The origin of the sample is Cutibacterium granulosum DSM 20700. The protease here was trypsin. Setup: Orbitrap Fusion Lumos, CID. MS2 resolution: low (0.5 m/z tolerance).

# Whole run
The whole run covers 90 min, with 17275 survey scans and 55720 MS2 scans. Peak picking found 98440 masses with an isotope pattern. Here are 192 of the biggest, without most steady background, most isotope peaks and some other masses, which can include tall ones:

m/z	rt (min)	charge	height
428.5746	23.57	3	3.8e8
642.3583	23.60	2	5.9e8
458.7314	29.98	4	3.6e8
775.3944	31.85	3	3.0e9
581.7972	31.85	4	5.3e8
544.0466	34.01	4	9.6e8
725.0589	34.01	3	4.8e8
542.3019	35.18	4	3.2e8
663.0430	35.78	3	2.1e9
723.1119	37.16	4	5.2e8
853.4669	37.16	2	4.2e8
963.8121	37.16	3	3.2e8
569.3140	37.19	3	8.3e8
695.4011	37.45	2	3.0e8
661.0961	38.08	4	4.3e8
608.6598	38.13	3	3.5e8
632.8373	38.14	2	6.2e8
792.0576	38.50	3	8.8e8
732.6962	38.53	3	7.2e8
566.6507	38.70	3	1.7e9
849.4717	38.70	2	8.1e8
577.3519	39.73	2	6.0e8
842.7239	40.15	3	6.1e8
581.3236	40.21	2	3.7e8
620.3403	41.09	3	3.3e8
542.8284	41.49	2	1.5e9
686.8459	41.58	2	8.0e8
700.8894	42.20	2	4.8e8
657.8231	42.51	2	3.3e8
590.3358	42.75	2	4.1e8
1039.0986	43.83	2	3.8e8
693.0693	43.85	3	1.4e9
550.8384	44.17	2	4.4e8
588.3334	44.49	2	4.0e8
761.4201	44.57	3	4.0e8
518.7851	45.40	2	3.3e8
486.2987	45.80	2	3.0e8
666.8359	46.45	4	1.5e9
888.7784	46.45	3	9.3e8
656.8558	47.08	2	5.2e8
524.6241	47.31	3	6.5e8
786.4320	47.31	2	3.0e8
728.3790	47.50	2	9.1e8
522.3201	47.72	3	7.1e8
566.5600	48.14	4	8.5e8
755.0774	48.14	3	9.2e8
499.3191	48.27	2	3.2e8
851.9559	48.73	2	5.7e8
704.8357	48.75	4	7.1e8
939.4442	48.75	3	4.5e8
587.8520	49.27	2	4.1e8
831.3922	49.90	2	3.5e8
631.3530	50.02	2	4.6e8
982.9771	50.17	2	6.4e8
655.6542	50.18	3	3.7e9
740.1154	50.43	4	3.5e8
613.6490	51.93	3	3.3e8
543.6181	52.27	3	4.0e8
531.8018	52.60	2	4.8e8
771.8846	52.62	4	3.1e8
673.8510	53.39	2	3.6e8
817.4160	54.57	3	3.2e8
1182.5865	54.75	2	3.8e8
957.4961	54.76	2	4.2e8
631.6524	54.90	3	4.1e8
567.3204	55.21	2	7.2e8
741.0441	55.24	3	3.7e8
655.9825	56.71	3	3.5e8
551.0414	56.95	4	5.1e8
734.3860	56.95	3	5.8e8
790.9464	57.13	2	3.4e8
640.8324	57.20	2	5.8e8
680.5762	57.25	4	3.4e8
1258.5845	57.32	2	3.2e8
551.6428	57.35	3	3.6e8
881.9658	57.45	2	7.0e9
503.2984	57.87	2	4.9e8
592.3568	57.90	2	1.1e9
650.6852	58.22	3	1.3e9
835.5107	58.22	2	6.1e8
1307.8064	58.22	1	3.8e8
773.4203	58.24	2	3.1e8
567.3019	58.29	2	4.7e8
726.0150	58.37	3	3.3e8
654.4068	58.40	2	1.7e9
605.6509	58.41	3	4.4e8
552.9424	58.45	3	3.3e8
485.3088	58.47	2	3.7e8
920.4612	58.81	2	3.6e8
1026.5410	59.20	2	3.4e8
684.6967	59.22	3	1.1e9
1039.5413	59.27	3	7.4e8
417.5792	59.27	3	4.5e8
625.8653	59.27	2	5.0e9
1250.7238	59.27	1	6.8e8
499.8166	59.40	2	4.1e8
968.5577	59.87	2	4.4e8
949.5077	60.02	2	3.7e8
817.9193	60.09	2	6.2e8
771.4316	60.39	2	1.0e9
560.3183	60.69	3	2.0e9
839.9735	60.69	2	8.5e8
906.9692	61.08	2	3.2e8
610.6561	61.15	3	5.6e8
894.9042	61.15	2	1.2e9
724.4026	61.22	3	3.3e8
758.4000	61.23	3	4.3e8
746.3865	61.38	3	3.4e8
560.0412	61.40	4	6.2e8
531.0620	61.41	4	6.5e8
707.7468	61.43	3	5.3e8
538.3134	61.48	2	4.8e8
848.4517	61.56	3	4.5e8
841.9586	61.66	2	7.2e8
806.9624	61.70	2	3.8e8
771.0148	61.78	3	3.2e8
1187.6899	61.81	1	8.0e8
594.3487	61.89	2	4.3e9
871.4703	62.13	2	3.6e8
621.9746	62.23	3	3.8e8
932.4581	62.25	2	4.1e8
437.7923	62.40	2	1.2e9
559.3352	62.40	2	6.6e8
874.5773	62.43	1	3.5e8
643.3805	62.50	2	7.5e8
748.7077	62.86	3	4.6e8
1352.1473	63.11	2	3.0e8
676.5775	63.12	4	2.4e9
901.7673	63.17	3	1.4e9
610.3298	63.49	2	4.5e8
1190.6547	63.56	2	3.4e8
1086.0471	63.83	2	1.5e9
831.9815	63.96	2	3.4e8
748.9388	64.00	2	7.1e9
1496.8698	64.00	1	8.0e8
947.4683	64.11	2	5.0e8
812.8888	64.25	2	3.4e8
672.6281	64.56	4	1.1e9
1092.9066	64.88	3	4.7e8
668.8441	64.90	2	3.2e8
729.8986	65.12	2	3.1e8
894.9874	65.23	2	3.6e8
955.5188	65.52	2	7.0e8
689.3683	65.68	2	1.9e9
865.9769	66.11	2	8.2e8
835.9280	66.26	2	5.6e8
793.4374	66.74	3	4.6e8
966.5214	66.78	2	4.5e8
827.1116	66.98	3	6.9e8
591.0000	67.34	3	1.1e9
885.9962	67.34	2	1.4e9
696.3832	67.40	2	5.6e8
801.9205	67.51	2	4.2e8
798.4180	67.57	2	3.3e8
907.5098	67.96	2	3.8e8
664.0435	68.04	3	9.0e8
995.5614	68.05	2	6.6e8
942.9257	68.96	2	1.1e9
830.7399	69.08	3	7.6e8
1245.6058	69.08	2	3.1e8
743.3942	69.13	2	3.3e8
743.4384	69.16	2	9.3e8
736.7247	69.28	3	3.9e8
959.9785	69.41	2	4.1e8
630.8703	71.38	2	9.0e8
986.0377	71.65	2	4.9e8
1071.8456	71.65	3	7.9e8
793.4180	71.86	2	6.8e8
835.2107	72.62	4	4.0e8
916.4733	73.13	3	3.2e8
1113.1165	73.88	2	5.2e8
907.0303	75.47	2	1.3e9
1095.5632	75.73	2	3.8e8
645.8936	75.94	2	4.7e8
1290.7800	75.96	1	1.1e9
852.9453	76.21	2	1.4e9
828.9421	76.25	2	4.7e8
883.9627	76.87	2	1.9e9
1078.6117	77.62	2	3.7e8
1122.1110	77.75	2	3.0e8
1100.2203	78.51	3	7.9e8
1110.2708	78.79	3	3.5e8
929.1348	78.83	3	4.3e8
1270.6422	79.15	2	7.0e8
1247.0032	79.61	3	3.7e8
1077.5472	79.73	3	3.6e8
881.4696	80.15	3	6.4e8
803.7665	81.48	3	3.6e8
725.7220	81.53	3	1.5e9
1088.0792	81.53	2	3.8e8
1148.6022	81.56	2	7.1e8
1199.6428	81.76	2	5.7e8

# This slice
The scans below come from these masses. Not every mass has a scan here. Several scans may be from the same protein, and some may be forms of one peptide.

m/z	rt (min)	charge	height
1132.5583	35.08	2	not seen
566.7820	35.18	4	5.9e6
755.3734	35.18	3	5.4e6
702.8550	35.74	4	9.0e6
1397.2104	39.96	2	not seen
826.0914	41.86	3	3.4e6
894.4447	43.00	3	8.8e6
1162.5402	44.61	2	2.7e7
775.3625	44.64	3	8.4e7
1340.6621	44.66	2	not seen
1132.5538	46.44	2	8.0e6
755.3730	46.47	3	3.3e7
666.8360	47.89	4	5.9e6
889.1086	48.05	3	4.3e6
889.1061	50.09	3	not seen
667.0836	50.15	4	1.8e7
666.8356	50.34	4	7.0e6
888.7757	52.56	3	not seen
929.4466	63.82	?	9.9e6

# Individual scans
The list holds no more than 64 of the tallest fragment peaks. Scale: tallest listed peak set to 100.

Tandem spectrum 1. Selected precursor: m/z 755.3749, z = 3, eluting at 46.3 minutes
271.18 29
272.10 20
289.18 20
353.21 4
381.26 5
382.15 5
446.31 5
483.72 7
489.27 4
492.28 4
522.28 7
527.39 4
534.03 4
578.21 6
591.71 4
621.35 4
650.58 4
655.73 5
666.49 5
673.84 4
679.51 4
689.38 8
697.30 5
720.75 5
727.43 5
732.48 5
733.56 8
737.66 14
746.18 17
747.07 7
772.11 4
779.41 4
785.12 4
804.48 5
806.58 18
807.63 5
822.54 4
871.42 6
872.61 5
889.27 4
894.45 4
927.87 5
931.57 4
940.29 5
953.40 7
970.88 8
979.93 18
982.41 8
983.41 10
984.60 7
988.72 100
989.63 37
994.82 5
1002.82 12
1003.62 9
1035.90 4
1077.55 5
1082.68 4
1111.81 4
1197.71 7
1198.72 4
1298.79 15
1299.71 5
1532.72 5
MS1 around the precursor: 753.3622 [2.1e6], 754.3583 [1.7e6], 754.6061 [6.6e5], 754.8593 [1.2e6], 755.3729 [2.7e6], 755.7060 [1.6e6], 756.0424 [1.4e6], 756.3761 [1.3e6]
Candidate peptides:
1. C[Carbamidomethyl]KPGSTTPHTDFEGQVYVLK 99%
Assignments:
271.18  b(2)-H2O
289.18  b(2)
806.58  y(7)
807.63  y(7) iso1
822.54  b(15)++
940.29  y(17)++
979.93  y(18)-H2O++ or y(18)-NH3++
988.72  y(18)++
1002.82  b(18)++
1082.68  y(9)
1197.71  y(10)
1198.72  y(10) iso1
1298.79  y(11)
1299.71  y(11) iso1

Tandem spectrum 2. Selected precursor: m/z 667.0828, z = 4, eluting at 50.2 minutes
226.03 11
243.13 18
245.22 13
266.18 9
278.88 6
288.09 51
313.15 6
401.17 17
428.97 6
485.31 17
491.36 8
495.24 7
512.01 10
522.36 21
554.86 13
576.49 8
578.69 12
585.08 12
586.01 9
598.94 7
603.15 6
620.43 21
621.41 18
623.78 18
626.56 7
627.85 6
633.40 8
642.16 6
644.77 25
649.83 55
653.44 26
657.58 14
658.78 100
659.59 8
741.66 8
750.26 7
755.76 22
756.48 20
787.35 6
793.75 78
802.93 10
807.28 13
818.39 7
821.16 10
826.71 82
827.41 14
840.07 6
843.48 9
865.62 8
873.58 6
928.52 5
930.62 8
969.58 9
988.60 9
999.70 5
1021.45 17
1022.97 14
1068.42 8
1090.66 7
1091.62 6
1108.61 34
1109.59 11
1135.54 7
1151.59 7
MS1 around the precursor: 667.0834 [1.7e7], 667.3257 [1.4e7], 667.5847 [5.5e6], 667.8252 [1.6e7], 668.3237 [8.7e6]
Candidate peptides:
1. GMVLC[Carbamidomethyl]KPGSTTPHTDFEGQ[Deamidated]VYVLK 95%
Assignments:
243.13  y(2)-NH3
288.09  b(3)
401.17  b(4)
512.01  y(13)+++
522.36  y(4)
620.43  b(17)+++
621.41  y(5)
755.76  y(20)+++
793.75  y(21)+++
802.93  b(22)+++
807.28  y(7)
818.39  y(14)++
826.71  y(22)+++
843.48  b(8)
865.62  b(16)++
1022.97  b(19)++

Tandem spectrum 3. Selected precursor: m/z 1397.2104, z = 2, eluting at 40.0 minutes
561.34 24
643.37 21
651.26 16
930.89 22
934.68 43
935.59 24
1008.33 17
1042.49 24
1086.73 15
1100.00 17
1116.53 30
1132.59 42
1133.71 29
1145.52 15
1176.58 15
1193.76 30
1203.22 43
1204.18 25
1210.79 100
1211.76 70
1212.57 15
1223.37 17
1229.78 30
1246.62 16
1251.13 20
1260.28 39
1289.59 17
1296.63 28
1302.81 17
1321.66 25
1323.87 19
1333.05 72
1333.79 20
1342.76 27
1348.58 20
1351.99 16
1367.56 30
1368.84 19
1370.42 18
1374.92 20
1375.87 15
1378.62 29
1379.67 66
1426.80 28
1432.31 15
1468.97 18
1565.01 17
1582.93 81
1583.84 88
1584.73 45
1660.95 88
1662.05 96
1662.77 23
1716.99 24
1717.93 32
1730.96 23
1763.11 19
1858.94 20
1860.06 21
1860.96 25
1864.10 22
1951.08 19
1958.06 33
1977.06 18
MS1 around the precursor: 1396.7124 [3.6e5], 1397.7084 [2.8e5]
Candidate peptides:
1. GMVLC[Carbamidomethyl]KPGSTTPHTDFEGQVYVLKK as its M+1 isotope 90%
Assignments:
561.34  b(5)
934.68  y(8)
935.59  y(8) iso1
1116.53  y(20)++
1132.59  b(11)
1133.71  b(11) iso1
1193.76  y(10)-NH3
1203.22  b(22)++
1210.79  y(10)
1211.76  y(10) iso1
1229.78  b(12)
1302.81  y(23)++
1323.87  b(24)++
1426.80  y(12)
1582.93  b(15)
1583.84  b(15) iso1
1660.95  y(14)
1662.05  y(14) iso1
1858.94  b(17)
1860.06  b(17) iso1

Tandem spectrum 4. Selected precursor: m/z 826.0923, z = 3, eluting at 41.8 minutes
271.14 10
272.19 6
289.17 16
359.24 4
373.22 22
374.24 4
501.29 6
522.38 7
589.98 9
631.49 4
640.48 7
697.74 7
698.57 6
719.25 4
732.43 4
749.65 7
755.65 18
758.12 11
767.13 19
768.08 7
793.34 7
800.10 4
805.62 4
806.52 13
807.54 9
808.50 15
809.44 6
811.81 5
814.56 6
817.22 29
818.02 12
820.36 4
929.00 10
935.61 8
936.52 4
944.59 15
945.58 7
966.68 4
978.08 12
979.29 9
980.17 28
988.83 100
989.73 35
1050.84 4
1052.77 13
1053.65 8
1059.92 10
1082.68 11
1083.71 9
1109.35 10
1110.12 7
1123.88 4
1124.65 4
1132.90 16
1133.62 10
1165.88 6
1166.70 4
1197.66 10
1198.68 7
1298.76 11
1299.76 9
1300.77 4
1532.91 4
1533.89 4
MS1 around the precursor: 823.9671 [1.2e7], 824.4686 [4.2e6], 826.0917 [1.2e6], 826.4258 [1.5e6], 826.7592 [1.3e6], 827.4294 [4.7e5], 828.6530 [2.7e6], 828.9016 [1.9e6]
Compared with scan 1, this peptide measures about 212.15 Da heavier. Recurring here: scan 1's y(7), y(9), y(10), y(11) and y(18)++. Shifted by that mass, divided by the ion's charge: that scan's b(2) to 501.29 (b(4) here), b(18)++ to 1109.35 (b(20)++ here).
Candidate peptides:
1. VLC[Carbamidomethyl]KPGSTTPHTDFEGQVYVLK 99%
Assignments:
359.24  y(3)
373.22  b(3)
374.24  b(3) iso1
501.29  b(4)
522.38  y(4)
589.98  b(11)++
631.49  b(12)-H2O++
640.48  b(12)++
732.43  y(6)-NH3
755.65  y(20)+++
758.12  y(13)-H2O++
767.13  y(13)++
806.52  y(7)
808.50  y(14)-H2O++
935.61  y(8)
936.52  y(8) iso1
944.59  b(9)
945.58  b(9) iso1
978.08  b(18)++
988.83  y(18)++
1052.77  y(19)++
1059.92  b(19)++
1082.68  y(9)
1083.71  y(9) iso1
1109.35  b(20)++
1132.90  y(20)++
1165.88  b(21)++
1197.66  y(10)
1198.68  y(10) iso1
1298.76  y(11)
1299.76  y(11) iso1
1532.91  y(13)
1533.89  y(13) iso1

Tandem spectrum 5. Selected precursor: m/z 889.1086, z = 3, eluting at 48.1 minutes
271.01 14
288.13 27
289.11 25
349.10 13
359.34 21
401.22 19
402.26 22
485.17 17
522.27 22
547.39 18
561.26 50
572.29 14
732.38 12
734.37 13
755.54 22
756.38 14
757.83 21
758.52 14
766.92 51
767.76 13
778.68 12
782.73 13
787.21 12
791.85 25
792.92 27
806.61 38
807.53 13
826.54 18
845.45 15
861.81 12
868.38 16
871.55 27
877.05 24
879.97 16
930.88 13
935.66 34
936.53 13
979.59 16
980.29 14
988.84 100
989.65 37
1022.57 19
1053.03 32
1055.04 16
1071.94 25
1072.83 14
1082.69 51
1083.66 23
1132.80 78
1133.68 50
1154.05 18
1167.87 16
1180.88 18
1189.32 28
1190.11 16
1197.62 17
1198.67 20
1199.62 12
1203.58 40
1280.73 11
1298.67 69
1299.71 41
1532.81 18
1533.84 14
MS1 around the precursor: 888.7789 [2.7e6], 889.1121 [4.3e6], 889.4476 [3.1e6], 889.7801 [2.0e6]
Candidate peptides:
1. GMVLC[Carbamidomethyl]KPGSTTPHTDFEGQVYVLK as its M+1 isotope 15%
2. GMVLC[Carbamidomethyl]KPGSTTPHTDFEGQ[Deamidated]VYVLK 15%
3. another sequence or form 70%
The extra dalton could be deamidation or an isotope peak.
Assignments (best match):
288.13  b(3)
359.34  y(3)
401.22  b(4)
522.27  y(4)
561.26  b(5)
734.37  b(14)++
755.54  y(20)+++
766.92  y(13)++
791.85  b(15)++
806.61  y(7)
807.53  y(7) iso1
826.54  b(8)-NH3 or y(22)+++
868.38  y(15)++
935.66  y(8)
936.53  y(8) iso1
988.84  y(18)++
1022.57  b(19)++
1053.03  y(19)++
1071.94  b(20)++
1082.69  y(9)
1083.66  y(9) iso1
1132.80  y(20)++
1189.32  y(21)++
1197.62  y(10)
1280.73  y(11)-H2O
1298.67  y(11)
1299.71  y(11) iso1
1532.81  y(13)
1533.84  y(13) iso1

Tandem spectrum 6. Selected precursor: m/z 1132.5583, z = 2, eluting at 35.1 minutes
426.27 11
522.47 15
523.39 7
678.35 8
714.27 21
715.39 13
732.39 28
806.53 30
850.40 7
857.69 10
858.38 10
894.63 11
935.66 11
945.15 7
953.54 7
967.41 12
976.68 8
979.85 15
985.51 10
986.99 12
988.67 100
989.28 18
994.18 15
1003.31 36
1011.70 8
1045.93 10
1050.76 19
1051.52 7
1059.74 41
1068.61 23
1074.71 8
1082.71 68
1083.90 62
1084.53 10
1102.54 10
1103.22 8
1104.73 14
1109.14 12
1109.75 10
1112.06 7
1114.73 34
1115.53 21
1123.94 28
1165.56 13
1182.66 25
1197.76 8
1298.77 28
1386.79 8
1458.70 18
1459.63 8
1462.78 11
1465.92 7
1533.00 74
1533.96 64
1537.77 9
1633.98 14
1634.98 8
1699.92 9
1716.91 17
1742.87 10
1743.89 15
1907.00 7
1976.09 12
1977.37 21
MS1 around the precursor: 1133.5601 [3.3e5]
The same neutral mass as scan 1, in a different charge state, but 11 min earlier. Recurring here: scan 1's b(18)++, y(7), y(9), y(10), y(11) and y(18)++.
Candidate peptides:
1. C[Carbamidomethyl]KPGSTTPHTDFEGQVYVLK 99%
Assignments:
426.27  b(4)-NH3
522.47  y(4)
523.39  y(4) iso1
732.39  b(7)
806.53  y(7)
935.66  y(8)
953.54  b(17)++
988.67  y(18)++
1003.31  b(18)++
1059.74  b(19)++
1082.71  y(9)
1123.94  precursor-H2O++
1165.56  b(11)-NH3
1182.66  b(11)
1197.76  y(10)
1298.77  y(11)
1458.70  b(13)
1459.63  b(13) iso1
1533.00  y(13)
1533.96  y(13) iso1
1633.98  y(14)
1634.98  y(14) iso1
1716.91  y(15)-H2O
1742.87  b(16)
1976.09  y(18)

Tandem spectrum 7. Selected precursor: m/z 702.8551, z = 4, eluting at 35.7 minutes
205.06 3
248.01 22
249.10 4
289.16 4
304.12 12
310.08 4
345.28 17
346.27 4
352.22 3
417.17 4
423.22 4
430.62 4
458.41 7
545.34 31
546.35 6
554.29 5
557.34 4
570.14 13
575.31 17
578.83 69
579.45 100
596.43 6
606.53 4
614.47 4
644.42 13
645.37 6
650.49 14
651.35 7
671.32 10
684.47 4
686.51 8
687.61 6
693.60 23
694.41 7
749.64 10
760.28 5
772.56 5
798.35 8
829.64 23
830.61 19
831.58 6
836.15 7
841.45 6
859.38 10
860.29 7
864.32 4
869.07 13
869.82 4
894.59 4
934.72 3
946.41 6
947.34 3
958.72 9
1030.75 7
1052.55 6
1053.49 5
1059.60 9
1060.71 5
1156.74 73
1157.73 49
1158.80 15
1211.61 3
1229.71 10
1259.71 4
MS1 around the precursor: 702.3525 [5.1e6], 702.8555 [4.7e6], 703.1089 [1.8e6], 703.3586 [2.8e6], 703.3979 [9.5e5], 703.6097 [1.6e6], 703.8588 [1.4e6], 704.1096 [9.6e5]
Candidate peptides:
1. GM[Oxidation]VLC[Carbamidomethyl]KPGSTTPHTDFEGQVYVLKK 90%
Assignments:
205.06  b(2)
304.12  b(3)
417.17  b(4)
650.49  y(5)
651.35  y(5) iso1
749.64  y(6)
841.45  b(8)-H2O
859.38  b(8)
869.07  y(23)+++
934.72  y(8)
946.41  b(9)
947.34  b(9) iso1
1052.55  y(19)++

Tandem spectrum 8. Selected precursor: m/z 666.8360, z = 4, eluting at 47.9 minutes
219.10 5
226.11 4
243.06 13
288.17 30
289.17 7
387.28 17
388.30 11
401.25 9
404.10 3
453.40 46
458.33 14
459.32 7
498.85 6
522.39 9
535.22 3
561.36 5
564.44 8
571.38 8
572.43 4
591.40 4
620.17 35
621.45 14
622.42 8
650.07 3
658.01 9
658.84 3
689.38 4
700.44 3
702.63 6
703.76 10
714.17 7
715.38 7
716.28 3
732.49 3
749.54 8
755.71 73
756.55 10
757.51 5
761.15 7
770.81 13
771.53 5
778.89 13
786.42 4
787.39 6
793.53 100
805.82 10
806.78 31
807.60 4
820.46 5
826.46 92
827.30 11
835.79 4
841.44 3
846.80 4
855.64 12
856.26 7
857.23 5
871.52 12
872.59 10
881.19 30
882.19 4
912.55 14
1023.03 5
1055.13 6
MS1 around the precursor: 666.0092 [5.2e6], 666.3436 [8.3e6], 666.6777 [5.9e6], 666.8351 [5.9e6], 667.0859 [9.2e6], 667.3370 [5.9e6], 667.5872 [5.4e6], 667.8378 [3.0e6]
Relative to scan 2, the neutral mass is about 0.99 Da lighter. Recurring here: scan 2's b(3), b(4), y(4), y(5), y(7), y(20)+++ and y(21)+++.
Candidate peptides:
1. GMVLC[Carbamidomethyl]KPGSTTPHTDFEGQVYVLK 90%
Assignments:
243.06  y(2)-NH3
288.17  b(3)
401.25  b(4)
522.39  y(4)
561.36  b(5)
621.45  y(5)
689.38  b(6)
732.49  y(6)-NH3
749.54  y(6)
755.71  y(20)+++
786.42  b(7)
793.53  y(21)+++
806.78  y(7)
807.60  y(7) iso1
826.46  y(22)+++ or b(8)-NH3
912.55  b(9)-H2O

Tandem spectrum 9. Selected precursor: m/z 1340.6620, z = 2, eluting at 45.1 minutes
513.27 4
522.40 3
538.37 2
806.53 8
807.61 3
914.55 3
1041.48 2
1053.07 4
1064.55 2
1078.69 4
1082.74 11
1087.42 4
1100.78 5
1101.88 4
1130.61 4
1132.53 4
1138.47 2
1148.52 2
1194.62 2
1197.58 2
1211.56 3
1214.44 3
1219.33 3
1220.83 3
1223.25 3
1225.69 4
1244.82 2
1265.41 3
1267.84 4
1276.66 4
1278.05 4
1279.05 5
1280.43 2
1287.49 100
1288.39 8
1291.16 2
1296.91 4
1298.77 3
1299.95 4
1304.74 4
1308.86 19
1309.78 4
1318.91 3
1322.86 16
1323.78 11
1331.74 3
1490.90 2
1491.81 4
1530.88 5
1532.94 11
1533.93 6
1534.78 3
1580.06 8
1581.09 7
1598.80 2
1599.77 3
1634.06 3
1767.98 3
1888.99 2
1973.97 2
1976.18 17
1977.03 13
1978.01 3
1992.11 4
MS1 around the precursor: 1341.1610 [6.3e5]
Relative to scan 4, the neutral mass is about 204.05 Da heavier. Recurring here: scan 4's y(4), y(7), y(9), y(10), y(11) and y(13). Shifted by that mass: that scan's b(9) to 1148.52 (b(11) here).
Candidate peptides:
1. GM[Oxidation]VLC[Carbamidomethyl]KPGSTTPHTDFEGQVYVLK 90%
Assignments:
522.40  y(4)
806.53  y(7)
807.61  y(7) iso1
1082.74  y(9)
1130.61  b(11)-H2O
1148.52  b(11)
1197.58  y(10)
1298.77  y(11)
1331.74  precursor-H2O++
1532.94  y(13)
1533.93  y(13) iso1
1598.80  b(15)
1599.77  b(15) iso1
1634.06  y(14)
1976.18  y(18)
1977.03  y(18) iso1

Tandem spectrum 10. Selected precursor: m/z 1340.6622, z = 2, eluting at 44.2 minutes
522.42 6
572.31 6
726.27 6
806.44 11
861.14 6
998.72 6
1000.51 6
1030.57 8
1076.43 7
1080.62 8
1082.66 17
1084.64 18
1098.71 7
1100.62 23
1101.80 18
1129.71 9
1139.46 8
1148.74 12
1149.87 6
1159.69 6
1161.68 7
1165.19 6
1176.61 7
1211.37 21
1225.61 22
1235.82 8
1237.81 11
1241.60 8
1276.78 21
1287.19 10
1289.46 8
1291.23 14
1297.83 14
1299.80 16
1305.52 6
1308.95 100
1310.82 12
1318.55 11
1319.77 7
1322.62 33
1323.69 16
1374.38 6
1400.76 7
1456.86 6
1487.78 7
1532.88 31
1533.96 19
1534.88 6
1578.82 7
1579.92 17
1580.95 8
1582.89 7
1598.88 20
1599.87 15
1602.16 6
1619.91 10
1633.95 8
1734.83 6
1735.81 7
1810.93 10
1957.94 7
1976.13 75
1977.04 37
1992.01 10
The same precursor as scan 9. Recurring here: scan 9's b(11), b(15), y(4), y(7), y(9), y(13), y(14) and y(18).
Candidate peptides:
1. GM[Oxidation]VLC[Carbamidomethyl]KPGSTTPHTDFEGQVYVLK 90%
Assignments:
522.42  y(4)
806.44  y(7)
1030.57  b(10)-NH3
1082.66  y(9)
1148.74  b(11)
1149.87  b(11) iso1
1161.68  b(21)++
1211.37  b(22)++
1532.88  y(13)
1533.96  y(13) iso1
1598.88  b(15)
1599.87  b(15) iso1
1633.95  y(14)
1734.83  y(15)
1735.81  y(15) iso1
1957.94  y(18)-H2O
1976.13  y(18)
1977.04  y(18) iso1

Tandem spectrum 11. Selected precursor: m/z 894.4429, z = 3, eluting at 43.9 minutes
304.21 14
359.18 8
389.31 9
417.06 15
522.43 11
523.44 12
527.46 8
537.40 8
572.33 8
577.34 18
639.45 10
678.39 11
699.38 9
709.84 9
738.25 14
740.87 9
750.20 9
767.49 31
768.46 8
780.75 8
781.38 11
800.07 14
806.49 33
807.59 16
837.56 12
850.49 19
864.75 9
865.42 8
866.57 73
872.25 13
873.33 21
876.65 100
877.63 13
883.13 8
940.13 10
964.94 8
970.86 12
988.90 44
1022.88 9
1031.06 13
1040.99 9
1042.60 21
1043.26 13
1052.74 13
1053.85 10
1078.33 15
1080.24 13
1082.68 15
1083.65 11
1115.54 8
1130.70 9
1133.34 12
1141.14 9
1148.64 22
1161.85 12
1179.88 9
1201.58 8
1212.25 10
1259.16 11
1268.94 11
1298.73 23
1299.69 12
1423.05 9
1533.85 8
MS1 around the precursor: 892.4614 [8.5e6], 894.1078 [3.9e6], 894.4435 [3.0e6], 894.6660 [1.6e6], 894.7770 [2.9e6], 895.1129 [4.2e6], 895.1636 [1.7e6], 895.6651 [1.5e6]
Relative to scan 2, this peptide measures about 16.00 Da heavier. Recurring here: scan 2's y(4). Moved by the same mass, divided by the ion's charge: that scan's b(3) to 304.21, b(16)++ to 873.33, b(19)++ to 1031.06.
Candidate peptides:
1. GM[Oxidation]VLC[Carbamidomethyl]KPGSTTPHTDFEGQ[Deamidated]VYVLK 90%
Assignments:
304.21  b(3)
389.31  a(4)
522.43  y(4)
577.34  b(5)
767.49  y(13)++
800.07  b(15)++
873.33  b(16)++
988.90  y(18)++
1031.06  b(19)++
1083.65  y(9)
1130.70  b(11)-H2O
1133.34  y(20)++
1148.64  b(11)
1259.16  b(23)-H2O++
1299.69  y(11)
1533.85  y(13)

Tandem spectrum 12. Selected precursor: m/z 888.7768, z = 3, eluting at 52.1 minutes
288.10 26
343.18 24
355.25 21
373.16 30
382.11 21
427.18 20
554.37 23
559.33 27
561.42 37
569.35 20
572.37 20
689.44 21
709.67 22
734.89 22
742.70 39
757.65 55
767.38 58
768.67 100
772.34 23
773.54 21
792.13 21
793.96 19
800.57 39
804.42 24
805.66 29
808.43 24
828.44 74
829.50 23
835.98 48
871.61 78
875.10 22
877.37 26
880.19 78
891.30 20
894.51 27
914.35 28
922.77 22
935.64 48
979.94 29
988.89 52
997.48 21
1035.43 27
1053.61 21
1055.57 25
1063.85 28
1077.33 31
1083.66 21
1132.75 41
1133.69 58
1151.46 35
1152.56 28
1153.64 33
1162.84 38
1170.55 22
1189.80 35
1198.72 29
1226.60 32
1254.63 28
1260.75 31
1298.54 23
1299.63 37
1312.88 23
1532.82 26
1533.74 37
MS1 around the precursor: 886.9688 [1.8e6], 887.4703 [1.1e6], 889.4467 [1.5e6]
Same neutral mass as scan 8, at another charge, but 4 min later. Recurring here: scan 8's b(3), b(5) and b(6).
Candidate peptides:
1. GMVLC[Carbamidomethyl]KPGSTTPHTDFEGQVYVLK 90%
Assignments:
288.10  b(3)
561.42  b(5)
689.44  b(6)
767.38  y(13)++
792.13  b(15)++
935.64  y(8)
988.89  y(18)++
1132.75  b(11) or y(20)++
1153.64  b(21)++
1298.54  y(11)
1532.82  y(13)

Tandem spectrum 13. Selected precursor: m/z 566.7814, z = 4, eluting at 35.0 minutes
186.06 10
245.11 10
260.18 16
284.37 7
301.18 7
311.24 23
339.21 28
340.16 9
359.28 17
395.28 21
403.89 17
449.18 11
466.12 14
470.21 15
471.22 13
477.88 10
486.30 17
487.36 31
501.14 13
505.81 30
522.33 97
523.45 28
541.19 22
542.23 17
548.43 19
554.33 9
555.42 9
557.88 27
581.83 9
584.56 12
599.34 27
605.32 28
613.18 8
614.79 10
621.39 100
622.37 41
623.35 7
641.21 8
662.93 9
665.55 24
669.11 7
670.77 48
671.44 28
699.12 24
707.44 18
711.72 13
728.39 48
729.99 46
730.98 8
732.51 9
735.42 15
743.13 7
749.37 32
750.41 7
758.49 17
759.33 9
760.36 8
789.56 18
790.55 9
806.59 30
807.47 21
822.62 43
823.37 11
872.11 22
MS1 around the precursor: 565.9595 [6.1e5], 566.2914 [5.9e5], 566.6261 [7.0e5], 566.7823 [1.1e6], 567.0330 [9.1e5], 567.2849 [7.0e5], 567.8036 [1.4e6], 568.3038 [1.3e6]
Relative to scan 4, the neutral mass is about 212.16 Da lighter. Recurring here: scan 4's y(3), y(4) and y(7). Shifted by that mass, divided by the ion's charge: scan 4's b(18)++ to 872.11 (b(16)++ here).
Candidate peptides:
1. C[Carbamidomethyl]KPGSTTPHTDFEGQVYVLK 99%
Assignments:
260.18  y(2)
359.28  y(3)
403.89  y(7)++
522.33  y(4)
523.45  y(4) iso1
599.34  y(10)++
613.18  b(6)-H2O
621.39  y(5)
622.37  y(5) iso1
665.55  b(12)++
669.11  b(18)+++
729.99  b(13)++
732.51  b(7) or y(6)-NH3
749.37  y(6)
750.41  y(6) iso1
806.59  y(7)
822.62  b(15)++
872.11  b(16)++

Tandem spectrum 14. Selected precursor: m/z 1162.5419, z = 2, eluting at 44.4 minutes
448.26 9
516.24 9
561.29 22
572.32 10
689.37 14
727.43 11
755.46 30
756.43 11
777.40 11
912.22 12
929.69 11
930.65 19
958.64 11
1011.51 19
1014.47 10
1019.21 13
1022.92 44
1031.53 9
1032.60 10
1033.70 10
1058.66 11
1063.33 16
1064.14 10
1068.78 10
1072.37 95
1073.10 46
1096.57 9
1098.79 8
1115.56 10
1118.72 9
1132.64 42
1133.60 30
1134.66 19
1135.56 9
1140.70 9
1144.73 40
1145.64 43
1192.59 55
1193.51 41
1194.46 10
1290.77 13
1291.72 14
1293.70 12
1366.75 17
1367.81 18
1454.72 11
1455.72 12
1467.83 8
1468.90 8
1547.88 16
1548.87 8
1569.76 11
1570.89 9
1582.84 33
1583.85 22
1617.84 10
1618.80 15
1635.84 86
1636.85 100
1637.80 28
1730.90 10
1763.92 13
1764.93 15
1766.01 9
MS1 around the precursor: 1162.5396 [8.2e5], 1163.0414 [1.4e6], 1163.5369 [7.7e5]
Against scan 12, this peptide measures about 340.24 Da lighter. The peaks in common include scan 12's b(5) and b(6). Shifted by that mass: that scan's y(13) to 1192.59 (y(10) here).
Candidate peptides:
1. GMVLC[Carbamidomethyl]KPGSTTPHTDFEGQVY 99%
Assignments:
448.26  y(4)-H2O
561.29  b(5)
689.37  b(6)
930.65  b(9)
958.64  y(8) or b(18)++
1014.47  b(10)-NH3
1019.21  y(18)++
1031.53  b(10)
1068.78  y(19)++
1072.37  b(20)++
1115.56  b(11)-NH3
1132.64  b(11)
1133.60  b(11) iso1
1192.59  y(10)
1193.51  y(10) iso1
1293.70  y(11)
1366.75  b(13)
1367.81  b(13) iso1
1467.83  b(14)
1468.90  b(14) iso1
1582.84  b(15)
1583.85  b(15) iso1
1617.84  y(15)-H2O
1618.80  y(15)-NH3
1635.84  y(15)
1636.85  y(15) iso1
1763.92  y(16)
1764.93  y(16) iso1

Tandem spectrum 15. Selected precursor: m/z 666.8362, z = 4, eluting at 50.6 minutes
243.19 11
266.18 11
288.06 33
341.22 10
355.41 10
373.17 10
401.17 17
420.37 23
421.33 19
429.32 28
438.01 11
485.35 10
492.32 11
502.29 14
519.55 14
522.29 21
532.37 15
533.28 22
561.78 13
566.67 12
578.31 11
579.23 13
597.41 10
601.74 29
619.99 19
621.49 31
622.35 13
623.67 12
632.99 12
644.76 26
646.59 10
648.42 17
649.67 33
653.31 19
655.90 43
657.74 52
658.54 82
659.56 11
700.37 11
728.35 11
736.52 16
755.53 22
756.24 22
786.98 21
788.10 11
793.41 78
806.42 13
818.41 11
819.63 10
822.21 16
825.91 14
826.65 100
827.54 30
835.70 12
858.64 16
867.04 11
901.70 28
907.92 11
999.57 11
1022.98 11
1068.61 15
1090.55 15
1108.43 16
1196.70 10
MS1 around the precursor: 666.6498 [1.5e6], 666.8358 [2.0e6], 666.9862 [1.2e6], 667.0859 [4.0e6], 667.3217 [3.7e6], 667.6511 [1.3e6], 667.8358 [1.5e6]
The same precursor as scan 8, but 3 min later. Recurring here: that scan's b(3), b(4), y(4), y(5), y(7), y(20)+++ and y(21)+++.
Candidate peptides:
1. GMVLC[Carbamidomethyl]KPGSTTPHTDFEGQVYVLK 90%
Assignments:
288.06  b(3)
341.22  y(3)-H2O
401.17  b(4)
522.29  y(4)
579.23  y(15)+++
621.49  y(5)
622.35  y(5) iso1
649.67  y(11)++
755.53  y(20)+++
793.41  y(21)+++
806.42  y(7)

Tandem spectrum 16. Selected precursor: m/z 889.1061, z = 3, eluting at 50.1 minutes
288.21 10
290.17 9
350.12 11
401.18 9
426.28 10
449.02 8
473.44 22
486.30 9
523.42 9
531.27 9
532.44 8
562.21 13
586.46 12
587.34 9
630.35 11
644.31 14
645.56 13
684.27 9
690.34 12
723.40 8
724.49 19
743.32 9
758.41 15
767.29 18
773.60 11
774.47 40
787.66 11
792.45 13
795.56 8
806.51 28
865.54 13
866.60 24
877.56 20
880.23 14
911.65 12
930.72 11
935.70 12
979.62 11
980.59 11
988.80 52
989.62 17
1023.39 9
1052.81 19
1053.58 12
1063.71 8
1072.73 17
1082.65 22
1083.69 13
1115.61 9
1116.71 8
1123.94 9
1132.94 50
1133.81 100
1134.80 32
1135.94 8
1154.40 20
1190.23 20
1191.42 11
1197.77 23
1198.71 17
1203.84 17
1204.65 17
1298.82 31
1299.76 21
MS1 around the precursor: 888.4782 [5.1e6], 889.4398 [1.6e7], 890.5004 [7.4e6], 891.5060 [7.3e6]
Candidate peptides: unidentified

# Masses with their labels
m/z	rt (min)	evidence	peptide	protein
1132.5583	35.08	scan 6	C[Carbamidomethyl]KPGSTTPHTDFEGQVYVLK	tuf
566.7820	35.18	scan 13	C[Carbamidomethyl]KPGSTTPHTDFEGQVYVLK	tuf
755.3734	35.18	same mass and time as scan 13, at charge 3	C[Carbamidomethyl]KPGSTTPHTDFEGQVYVLK	tuf
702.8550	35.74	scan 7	GM[Oxidation]VLC[Carbamidomethyl]KPGSTTPHTDFEGQVYVLKK	tuf
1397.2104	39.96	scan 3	GMVLC[Carbamidomethyl]KPGSTTPHTDFEGQVYVLKK as its M+1 isotope	tuf
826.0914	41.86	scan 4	VLC[Carbamidomethyl]KPGSTTPHTDFEGQVYVLK	tuf
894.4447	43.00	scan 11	GM[Oxidation]VLC[Carbamidomethyl]KPGSTTPHTDFEGQ[Deamidated]VYVLK	tuf
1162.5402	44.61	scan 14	GMVLC[Carbamidomethyl]KPGSTTPHTDFEGQVY	tuf
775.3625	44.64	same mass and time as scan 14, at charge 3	GMVLC[Carbamidomethyl]KPGSTTPHTDFEGQVY	tuf
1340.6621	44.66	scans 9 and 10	GM[Oxidation]VLC[Carbamidomethyl]KPGSTTPHTDFEGQVYVLK	tuf
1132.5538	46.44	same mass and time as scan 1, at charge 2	C[Carbamidomethyl]KPGSTTPHTDFEGQVYVLK	tuf
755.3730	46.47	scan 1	C[Carbamidomethyl]KPGSTTPHTDFEGQVYVLK	tuf
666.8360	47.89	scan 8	GMVLC[Carbamidomethyl]KPGSTTPHTDFEGQVYVLK	tuf
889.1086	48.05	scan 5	GMVLC[Carbamidomethyl]KPGSTTPHTDFEGQVYVLK as its M+1 isotope (only a guess)	tuf, if the peptide is right
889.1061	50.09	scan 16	unknown	-
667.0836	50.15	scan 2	GMVLC[Carbamidomethyl]KPGSTTPHTDFEGQ[Deamidated]VYVLK	tuf
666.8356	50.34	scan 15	GMVLC[Carbamidomethyl]KPGSTTPHTDFEGQVYVLK	tuf
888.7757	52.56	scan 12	GMVLC[Carbamidomethyl]KPGSTTPHTDFEGQVYVLK	tuf
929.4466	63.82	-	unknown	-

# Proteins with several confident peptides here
- Scans 1, 2, 3, 4, 6, 7, 8, 9, 10, 11, 12, 13, 14 and 15: 5 peptides of Elongation factor Tu (tuf, A0A9X5LVN5). These scans cover residues 293-317 of its 397 residues. Scan 5 may belong here too.